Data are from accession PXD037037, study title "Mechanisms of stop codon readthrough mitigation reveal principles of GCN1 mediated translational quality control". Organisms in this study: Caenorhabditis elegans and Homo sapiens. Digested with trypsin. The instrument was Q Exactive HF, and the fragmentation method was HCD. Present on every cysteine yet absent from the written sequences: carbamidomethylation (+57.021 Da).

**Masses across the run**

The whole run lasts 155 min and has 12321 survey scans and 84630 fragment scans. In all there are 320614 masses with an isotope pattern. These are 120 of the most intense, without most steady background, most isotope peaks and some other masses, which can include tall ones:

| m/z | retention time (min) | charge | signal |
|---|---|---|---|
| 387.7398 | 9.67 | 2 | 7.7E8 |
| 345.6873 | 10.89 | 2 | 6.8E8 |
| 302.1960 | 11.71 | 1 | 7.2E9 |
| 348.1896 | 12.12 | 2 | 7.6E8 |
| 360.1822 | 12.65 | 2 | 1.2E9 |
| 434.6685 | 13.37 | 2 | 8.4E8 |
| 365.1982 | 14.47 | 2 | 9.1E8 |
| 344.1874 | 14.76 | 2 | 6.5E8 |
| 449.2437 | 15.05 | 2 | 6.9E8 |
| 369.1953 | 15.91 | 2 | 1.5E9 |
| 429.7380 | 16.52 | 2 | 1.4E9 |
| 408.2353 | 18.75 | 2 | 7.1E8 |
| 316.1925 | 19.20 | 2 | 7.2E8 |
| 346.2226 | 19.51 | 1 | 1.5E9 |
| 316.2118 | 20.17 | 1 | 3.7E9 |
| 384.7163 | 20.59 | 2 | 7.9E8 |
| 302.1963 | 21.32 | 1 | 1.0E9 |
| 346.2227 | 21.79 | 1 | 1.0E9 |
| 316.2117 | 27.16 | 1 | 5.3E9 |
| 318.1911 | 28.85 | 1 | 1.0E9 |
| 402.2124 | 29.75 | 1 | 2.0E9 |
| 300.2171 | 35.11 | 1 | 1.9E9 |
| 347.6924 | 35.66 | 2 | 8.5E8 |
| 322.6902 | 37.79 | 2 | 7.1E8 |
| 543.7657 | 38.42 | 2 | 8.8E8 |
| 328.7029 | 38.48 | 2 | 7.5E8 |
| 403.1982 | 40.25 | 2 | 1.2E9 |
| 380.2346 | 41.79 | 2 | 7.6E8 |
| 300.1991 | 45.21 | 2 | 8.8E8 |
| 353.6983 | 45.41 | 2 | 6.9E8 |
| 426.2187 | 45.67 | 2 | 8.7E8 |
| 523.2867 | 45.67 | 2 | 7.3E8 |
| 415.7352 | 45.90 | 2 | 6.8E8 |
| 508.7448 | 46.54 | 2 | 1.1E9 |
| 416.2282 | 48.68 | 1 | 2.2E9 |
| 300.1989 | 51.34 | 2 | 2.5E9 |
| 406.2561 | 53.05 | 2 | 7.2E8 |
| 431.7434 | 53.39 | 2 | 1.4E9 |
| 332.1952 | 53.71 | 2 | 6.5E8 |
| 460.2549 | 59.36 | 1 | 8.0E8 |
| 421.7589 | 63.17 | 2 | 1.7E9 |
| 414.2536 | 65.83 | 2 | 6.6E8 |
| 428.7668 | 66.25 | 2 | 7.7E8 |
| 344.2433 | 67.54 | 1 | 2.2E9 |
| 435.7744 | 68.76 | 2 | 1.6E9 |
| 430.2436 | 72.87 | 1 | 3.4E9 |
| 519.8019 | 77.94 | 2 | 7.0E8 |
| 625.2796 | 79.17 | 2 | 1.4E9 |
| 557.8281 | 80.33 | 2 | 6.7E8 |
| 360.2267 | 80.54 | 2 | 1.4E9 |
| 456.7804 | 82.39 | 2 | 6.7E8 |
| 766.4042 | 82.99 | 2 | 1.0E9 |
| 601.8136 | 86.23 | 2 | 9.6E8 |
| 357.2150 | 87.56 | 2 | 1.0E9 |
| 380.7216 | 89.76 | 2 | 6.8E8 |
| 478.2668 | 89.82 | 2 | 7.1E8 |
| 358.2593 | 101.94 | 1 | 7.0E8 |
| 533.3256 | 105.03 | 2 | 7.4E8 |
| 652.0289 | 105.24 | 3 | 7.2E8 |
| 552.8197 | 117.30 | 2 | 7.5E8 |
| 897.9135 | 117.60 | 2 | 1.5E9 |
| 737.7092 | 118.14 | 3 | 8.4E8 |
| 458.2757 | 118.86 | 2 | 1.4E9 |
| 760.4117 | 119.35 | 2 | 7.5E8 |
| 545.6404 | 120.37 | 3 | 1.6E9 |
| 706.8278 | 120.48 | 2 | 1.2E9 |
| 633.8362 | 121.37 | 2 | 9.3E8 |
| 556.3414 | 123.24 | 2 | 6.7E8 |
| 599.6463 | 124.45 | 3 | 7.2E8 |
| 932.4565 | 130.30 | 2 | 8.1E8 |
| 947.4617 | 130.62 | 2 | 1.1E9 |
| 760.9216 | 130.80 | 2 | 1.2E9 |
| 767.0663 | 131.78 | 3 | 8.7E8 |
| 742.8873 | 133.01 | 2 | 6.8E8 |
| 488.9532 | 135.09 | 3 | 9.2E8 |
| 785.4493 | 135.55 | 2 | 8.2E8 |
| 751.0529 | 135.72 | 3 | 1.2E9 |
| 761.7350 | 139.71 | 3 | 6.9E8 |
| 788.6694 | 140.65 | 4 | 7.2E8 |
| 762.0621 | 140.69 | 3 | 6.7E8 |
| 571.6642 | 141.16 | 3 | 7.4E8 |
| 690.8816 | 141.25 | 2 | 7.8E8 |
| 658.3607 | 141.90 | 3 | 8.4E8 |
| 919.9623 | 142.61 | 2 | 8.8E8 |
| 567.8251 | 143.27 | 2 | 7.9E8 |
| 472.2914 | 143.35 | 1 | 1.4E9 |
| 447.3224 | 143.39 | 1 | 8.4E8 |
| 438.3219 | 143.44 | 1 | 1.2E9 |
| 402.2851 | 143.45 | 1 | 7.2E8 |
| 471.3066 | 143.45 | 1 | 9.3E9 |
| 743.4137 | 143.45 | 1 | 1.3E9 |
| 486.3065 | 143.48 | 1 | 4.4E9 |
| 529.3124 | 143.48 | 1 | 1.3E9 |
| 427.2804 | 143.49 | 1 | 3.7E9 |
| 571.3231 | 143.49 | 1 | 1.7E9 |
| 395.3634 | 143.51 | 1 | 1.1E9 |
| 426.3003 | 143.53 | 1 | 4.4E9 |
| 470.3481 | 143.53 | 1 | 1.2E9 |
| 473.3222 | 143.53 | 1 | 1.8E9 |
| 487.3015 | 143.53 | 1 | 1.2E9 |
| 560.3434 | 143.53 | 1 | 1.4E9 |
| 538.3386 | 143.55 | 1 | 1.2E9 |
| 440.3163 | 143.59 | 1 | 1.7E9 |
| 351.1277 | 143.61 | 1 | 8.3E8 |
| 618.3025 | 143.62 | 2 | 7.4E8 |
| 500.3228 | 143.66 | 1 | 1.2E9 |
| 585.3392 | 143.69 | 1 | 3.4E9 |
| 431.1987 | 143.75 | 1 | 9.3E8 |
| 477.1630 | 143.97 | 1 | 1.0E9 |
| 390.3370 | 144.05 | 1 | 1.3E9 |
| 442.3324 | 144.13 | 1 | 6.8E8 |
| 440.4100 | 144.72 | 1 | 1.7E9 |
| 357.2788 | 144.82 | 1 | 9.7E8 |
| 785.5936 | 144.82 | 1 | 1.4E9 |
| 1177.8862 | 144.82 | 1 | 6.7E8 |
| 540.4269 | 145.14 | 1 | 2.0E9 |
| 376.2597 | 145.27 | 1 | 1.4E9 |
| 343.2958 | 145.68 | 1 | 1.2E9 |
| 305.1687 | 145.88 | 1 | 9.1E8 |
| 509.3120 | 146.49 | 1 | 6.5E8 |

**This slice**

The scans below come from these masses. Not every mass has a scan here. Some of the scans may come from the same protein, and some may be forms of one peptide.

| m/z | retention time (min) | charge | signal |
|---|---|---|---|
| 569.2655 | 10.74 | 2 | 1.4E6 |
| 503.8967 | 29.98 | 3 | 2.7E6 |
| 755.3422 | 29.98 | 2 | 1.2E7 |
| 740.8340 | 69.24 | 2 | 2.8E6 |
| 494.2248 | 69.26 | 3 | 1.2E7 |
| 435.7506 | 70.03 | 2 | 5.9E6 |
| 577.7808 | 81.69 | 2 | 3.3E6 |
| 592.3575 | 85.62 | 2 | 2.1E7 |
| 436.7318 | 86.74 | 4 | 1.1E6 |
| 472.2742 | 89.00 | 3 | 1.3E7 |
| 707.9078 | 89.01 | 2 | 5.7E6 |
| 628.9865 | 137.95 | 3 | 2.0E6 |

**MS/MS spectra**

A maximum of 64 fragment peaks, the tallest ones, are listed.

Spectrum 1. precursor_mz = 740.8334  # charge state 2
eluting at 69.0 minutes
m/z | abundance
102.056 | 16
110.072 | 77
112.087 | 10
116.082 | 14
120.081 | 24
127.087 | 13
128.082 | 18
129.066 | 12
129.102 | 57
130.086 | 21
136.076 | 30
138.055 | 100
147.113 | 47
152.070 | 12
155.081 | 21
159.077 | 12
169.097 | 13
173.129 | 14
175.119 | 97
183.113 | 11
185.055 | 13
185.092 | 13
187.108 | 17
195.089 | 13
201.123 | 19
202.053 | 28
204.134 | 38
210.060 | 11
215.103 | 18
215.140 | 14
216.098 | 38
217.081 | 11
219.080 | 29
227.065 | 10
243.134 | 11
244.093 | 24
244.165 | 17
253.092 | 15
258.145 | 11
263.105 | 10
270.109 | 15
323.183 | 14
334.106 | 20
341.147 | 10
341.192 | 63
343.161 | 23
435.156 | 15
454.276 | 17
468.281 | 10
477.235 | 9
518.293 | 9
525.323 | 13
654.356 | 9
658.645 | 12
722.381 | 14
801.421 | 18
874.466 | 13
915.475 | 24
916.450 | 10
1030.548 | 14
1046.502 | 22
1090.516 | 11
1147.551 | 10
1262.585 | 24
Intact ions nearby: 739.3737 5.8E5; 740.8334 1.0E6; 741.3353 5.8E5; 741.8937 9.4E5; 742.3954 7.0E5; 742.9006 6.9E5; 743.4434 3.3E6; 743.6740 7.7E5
Proposed sequence: AM[+15.9949]DTMNFEALHGK (very strong)
Peak annotations: {"imm(H)": 110.072, "y3": 341.192, "y1-18": 129.102, "y1": 147.113, "y2": 204.134, "b2": 219.080, "y11": 1262.585, "y8": 915.475, "imm(F)": 120.081, "y9": 1046.502, "b2-64": 155.081, "y1-17": 130.086, "b3": 334.106, "y7": 801.421, "y2-17": 187.108, "y4": 454.276, "imm(E)": 102.056, "b4": 435.156, "b3-64": 270.109, "y3-18": 323.183, "y10": 1147.551, "y6": 654.356}

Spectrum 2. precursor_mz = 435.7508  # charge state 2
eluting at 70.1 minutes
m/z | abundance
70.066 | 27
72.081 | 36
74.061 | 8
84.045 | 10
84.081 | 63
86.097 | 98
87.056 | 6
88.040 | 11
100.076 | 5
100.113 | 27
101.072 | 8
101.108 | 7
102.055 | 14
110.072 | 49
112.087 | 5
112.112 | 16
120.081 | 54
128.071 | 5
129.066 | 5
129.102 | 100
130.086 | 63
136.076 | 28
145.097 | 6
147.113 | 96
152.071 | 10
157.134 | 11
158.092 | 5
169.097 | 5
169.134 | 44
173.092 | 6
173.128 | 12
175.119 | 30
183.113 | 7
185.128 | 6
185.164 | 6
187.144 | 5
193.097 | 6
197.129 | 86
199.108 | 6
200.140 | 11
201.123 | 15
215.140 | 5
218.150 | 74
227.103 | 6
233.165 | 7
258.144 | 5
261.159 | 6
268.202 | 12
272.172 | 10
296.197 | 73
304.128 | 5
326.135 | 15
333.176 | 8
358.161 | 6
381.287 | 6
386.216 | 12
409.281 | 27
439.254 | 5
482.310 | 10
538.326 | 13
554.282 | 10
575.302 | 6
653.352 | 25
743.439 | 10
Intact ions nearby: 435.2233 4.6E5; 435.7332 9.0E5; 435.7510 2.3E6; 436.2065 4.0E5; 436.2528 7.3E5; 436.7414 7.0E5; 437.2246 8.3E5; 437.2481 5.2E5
Proposed sequence: VPEIVGEK (weak)
Peak annotations: {"y1-18": 129.102, "imm(L/I)": 86.097, "y1": 147.113, "b2": 197.129, "y1-17": 130.086, "imm(K-17)": 84.081, "a2": 169.134, "imm(V)": 72.081, "imm(P)": 70.066, "imm(E)": 102.055, "b5": 538.326, "y7^2": 386.216, "imm(E-18)": 84.045, "y3": 333.176, "imm(K)": 101.108, "b4": 439.254, "y2-18": 258.144}

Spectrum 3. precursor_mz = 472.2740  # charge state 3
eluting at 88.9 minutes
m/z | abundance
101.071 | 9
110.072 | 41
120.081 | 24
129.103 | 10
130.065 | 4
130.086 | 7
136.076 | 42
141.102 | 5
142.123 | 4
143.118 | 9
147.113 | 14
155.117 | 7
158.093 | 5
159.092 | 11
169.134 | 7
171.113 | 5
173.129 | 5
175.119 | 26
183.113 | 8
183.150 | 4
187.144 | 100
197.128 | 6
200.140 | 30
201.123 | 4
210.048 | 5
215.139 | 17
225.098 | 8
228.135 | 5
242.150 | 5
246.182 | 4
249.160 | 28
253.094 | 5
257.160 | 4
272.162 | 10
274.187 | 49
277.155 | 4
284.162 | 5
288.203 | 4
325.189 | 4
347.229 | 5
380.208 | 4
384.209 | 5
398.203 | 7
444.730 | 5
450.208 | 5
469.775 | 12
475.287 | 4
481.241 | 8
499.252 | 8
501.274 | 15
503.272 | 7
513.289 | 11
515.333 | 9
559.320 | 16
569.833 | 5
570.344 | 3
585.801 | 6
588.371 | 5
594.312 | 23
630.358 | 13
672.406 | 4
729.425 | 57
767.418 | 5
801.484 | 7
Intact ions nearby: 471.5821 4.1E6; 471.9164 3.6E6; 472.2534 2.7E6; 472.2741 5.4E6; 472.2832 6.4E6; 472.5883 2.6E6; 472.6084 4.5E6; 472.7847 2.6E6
Proposed sequence: LYLSHNVLQTVK (very strong)
Peak annotations: {"imm(Y)": 136.076, "imm(H)": 110.072, "a2": 249.160, "y1": 147.113, "y8^2": 469.775, "y9^2": 513.289, "y1-18": 129.103, "imm(Q)": 101.071, "y7": 801.484, "y1-17": 130.086, "y5": 588.371, "y10^2": 569.833, "y3": 347.229, "y2": 246.182, "b2": 277.155, "y4": 475.287}

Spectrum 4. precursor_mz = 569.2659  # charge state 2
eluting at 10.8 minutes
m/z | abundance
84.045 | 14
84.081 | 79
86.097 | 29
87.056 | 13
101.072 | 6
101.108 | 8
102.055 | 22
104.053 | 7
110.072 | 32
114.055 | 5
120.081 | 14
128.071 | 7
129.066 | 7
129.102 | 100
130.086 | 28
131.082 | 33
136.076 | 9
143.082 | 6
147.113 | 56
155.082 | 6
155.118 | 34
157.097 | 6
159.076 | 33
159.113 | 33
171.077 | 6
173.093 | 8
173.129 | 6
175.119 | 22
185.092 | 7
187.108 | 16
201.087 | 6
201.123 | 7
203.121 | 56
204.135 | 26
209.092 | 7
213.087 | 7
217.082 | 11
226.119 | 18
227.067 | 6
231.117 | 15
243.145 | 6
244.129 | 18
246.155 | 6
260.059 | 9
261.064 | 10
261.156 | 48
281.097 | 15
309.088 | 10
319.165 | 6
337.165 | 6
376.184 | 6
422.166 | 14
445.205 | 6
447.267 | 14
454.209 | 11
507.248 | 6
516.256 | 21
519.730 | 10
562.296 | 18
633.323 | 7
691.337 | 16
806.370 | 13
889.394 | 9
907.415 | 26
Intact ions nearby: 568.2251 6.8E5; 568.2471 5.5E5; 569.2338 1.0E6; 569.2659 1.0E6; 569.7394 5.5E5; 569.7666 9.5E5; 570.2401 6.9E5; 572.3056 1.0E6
Proposed sequence: VMTDEN[+0.9840]GRSK (very strong)
Peak annotations: {"y1-18": 129.102, "imm(K-17)": 84.081, "y1": 147.113, "a2": 203.121, "y1-17": 130.086, "y8": 907.415, "imm(E)": 102.055, "y5": 562.296, "y6": 691.337, "b2": 231.117, "y4": 447.267, "imm(E-18)": 84.045, "y7": 806.370, "y8^2": 454.209, "y9^2": 519.730, "y8-18": 889.394, "imm(K)": 101.108, "imm(M)": 104.053, "y6-18^2": 337.165, "y8-18^2": 445.205}

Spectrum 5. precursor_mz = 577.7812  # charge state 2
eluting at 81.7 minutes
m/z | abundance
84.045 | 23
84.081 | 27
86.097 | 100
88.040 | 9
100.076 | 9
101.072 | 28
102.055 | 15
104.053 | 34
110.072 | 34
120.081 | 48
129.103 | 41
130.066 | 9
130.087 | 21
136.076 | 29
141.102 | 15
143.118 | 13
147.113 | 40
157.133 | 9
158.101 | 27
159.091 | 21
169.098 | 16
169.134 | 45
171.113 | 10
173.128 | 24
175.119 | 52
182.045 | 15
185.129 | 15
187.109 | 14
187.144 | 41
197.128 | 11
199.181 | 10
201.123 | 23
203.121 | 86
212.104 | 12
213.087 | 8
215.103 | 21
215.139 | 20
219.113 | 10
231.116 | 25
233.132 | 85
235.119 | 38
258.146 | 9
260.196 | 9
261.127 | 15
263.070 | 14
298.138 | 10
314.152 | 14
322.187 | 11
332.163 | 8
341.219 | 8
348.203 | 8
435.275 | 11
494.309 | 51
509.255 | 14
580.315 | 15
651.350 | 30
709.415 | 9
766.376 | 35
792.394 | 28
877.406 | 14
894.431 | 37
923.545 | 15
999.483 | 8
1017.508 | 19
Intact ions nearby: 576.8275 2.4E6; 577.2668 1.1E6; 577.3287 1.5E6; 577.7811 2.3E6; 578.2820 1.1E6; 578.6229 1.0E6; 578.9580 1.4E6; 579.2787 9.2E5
Proposed sequence: M[+15.9949]LQDSELFR (very strong)
Peak annotations: {"imm(L/I)": 86.097, "a2": 233.132, "y1": 175.119, "imm(F)": 120.081, "y7": 894.431, "y6": 766.376, "imm(M)": 104.053, "y5": 651.350, "imm(Q)": 101.072, "imm(E-18)": 84.045, "b2": 261.127, "imm(E)": 102.055, "y7-17": 877.406, "b2-64": 197.128, "y3": 435.275, "y2": 322.187, "imm(D)": 88.040}

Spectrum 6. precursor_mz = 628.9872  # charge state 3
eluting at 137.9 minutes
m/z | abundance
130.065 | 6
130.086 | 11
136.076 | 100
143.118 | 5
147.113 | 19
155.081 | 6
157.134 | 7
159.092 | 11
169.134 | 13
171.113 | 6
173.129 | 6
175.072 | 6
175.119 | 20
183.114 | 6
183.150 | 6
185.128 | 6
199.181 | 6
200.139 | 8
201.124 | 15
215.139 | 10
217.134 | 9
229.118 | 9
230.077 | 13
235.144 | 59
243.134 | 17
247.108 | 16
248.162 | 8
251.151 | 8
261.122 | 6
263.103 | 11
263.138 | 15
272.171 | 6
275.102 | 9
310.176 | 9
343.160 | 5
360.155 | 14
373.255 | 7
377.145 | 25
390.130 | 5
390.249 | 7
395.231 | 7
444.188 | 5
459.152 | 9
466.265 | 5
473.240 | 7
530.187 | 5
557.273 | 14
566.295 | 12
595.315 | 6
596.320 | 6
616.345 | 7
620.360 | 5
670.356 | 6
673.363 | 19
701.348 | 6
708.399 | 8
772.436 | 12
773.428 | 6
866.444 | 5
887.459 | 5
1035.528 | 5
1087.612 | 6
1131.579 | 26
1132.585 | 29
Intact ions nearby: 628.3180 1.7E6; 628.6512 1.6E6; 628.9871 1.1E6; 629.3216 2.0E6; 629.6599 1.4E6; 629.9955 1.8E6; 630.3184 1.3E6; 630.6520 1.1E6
Proposed sequence: YVFDNLPFDVGPESRK picked at isotope +2 (very strong)
Peak annotations: {"imm(Y)": 136.076, "a2": 235.144, "y10 M+1": 1132.585, "y10": 1131.579, "int(FDN)": 377.145, "y6": 673.363, "y1": 147.113, "b2": 263.138, "int(PFD)": 360.155, "y7": 772.436, "y10^2": 566.295, "y1-17": 130.086, "int(LPFD)": 473.240, "y3": 390.249, "y5": 616.345, "int(DNL)": 343.160, "y8": 887.459}

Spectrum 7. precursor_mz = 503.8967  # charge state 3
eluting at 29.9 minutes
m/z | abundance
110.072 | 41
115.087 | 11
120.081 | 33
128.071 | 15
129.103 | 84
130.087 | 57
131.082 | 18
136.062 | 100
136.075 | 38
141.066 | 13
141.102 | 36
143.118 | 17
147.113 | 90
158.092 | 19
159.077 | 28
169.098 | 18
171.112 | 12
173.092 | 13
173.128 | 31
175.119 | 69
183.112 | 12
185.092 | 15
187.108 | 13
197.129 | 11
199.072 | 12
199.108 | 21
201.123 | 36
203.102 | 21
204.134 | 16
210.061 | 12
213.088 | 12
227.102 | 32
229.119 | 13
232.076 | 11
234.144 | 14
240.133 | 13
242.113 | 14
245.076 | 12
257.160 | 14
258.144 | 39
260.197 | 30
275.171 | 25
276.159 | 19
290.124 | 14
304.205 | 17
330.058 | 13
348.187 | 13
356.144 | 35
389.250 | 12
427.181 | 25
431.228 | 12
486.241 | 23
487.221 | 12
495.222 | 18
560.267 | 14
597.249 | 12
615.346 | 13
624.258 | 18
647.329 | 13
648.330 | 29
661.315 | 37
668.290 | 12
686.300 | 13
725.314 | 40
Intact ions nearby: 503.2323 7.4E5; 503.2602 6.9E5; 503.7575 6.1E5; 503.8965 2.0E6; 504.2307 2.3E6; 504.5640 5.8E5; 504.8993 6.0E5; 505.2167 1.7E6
Proposed sequence: PEEATSAVTEM[+15.9949]NSK (very strong)
Peak annotations: {"y1": 147.113, "y1-18": 129.103, "y1-17": 130.087, "y6": 725.314, "int(SAV)": 258.144, "y6-64": 661.315, "b3": 356.144, "b2": 227.102, "b4": 427.181, "a2": 199.108, "y4": 495.222, "y2": 234.144, "y5-64": 560.267, "b7": 686.300, "y3": 348.187, "int(SAV-18)": 240.133, "b7-18": 668.290, "b6-18": 597.249}

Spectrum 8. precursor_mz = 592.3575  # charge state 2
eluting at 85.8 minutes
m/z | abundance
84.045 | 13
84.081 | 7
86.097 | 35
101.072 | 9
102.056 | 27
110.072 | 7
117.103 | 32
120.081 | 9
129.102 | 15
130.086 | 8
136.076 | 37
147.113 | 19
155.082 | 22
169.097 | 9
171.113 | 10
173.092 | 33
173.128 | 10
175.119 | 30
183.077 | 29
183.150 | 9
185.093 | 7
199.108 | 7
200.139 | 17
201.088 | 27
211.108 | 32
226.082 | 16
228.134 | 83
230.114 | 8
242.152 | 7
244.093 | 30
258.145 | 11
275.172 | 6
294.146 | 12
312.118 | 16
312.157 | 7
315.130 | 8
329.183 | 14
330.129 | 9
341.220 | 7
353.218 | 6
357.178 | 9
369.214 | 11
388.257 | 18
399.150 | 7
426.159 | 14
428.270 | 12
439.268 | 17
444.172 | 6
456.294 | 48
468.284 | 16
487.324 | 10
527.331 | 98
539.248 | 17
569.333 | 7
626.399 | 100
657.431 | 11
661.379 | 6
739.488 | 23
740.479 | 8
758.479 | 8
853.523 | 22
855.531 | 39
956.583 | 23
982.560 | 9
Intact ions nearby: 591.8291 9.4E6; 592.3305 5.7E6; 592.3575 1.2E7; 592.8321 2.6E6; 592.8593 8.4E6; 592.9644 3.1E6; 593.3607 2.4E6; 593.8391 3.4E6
Proposed sequence: VQTPTGLVLQK (very strong)
Peak annotations: {"b2": 228.134, "y8": 855.531, "imm(L/I)": 86.097, "b2-17": 211.108, "y9": 956.583, "y1": 147.113, "y3": 388.257, "a2": 200.139, "int(PTGLV)": 468.284, "y1-18": 129.102, "b3": 329.183, "imm(Q-17)": 84.045, "y8^2": 428.270, "int(PTGL)": 369.214, "y6": 657.431, "y2-17": 258.145, "y4": 487.324, "imm(Q)": 101.072, "int(TPTG)": 357.178, "y7": 758.479, "y1-17": 130.086, "b3-17": 312.157, "imm(K-17)": 84.081, "int(VLQ)": 341.220, "y2": 275.172}

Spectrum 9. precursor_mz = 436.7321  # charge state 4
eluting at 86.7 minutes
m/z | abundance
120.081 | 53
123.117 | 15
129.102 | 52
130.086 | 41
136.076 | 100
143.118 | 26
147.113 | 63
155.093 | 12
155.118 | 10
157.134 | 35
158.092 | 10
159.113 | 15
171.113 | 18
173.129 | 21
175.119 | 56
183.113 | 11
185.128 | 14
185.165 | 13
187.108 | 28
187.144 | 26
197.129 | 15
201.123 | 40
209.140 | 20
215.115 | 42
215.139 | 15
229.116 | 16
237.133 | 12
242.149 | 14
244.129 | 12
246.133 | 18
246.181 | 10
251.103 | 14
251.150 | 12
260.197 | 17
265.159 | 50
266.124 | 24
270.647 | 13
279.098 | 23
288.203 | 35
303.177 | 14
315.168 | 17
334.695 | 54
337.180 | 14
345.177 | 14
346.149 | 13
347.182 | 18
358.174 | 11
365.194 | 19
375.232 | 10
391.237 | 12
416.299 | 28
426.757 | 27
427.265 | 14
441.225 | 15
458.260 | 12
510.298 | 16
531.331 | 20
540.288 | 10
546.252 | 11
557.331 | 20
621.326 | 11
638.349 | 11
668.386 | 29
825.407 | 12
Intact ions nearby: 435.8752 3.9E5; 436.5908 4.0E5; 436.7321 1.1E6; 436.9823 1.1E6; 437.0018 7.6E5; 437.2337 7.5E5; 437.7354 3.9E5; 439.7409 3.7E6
Proposed sequence: YDLTNDGLAIHDIRK (very strong)
Peak annotations: {"imm(Y)": 136.076, "y1": 147.113, "y5^2": 334.695, "y1-18": 129.102, "y1-17": 130.086, "y5": 668.386, "y3": 416.299, "y7^2": 426.757, "b2": 279.098, "y4": 531.331, "int(GLA)": 242.149, "a2": 251.103, "y6^2": 391.237}

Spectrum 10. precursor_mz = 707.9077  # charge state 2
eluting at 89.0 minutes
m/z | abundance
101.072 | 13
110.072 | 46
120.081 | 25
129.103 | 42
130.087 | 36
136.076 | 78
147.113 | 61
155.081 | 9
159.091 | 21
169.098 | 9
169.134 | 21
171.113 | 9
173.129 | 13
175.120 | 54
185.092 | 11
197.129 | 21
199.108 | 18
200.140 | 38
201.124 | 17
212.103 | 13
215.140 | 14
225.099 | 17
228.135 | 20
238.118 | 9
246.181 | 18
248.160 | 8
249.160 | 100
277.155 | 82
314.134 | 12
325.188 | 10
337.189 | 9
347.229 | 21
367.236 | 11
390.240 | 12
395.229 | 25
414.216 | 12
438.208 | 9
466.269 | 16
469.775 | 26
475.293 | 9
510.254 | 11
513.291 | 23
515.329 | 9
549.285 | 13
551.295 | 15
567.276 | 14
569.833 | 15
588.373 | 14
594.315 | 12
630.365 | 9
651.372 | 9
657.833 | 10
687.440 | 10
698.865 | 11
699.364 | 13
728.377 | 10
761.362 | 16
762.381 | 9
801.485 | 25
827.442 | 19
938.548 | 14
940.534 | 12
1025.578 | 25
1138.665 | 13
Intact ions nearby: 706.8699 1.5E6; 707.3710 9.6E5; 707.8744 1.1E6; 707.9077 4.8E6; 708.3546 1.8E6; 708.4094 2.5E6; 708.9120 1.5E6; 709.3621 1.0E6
The same neutral mass as scan 3, in a different charge state and at about the same time. The peaks in common include that scan's y2, y3, y4, y5, y7, y8^2, y9^2 and y10^2.
Proposed sequence: LYLSHNVLQTVK (very strong)
Peak annotations: {"a2": 249.160, "b2": 277.155, "imm(Y)": 136.076, "y1": 147.113, "imm(H)": 110.072, "y1-18": 129.103, "y1-17": 130.087, "y8^2": 469.775, "y9": 1025.578, "y7": 801.485, "y9^2": 513.291, "y3": 347.229, "b7": 827.442, "y2": 246.181, "int(LS)": 201.124, "int(SH)": 225.099, "y10^2": 569.833, "y5": 588.373, "y8": 938.548, "imm(Q)": 101.072, "y10": 1138.665, "int(LS-28)": 173.129, "b3": 390.240, "b8": 940.534, "b6": 728.377, "y6": 687.440, "y4": 475.293, "int(SHNV)": 438.208, "y11^2": 651.372}

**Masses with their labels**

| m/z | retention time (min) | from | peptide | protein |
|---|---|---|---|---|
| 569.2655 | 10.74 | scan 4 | VMTDEN[+0.9840]GRSK | Polyadenylate-binding protein (Q17350) |
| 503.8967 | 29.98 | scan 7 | PEEATSAVTEM[+15.9949]NSK | Polyadenylate-binding protein (Q17350) |
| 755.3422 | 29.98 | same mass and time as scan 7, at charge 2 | PEEATSAVTEM[+15.9949]NSK | Polyadenylate-binding protein (Q17350) |
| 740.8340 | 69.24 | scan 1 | AM[+15.9949]DTMNFEALHGK | Polyadenylate-binding protein (Q17350) |
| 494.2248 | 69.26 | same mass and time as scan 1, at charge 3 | AM[+15.9949]DTMNFEALHGK | Polyadenylate-binding protein (Q17350) |
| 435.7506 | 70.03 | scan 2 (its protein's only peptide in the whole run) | VPEIVGEK (uncertain) | AGBL2, if the peptide is right (rests on one peptide) |
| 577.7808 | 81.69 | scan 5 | M[+15.9949]LQDSELFR | Polyadenylate-binding protein (Q17350) |
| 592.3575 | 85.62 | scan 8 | VQTPTGLVLQK | Acyltransferase 3 domain-containing protein (Q23660) |
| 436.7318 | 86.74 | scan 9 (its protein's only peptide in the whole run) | YDLTNDGLAIHDIRK | rig-4 (rests on one peptide) |
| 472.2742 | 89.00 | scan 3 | LYLSHNVLQTVK | lron-7 |
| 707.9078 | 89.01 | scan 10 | LYLSHNVLQTVK | lron-7 |
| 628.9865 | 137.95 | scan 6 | YVFDNLPFDVGPESRK picked at isotope +2 | Acyltransferase 3 domain-containing protein (Q23660) |

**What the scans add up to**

- Scans 1, 4, 5 and 7: 4 peptides of Polyadenylate-binding protein (Q17350). These scans cover residues 89-101, 348-357, 367-380 and 622-630 of its 646 residues.
- Scans 6 and 8: 2 peptides of Acyltransferase 3 domain-containing protein (CELE_ZK899.2, Q23660). These scans cover residues 8-23 and 344-354 of its 452 residues.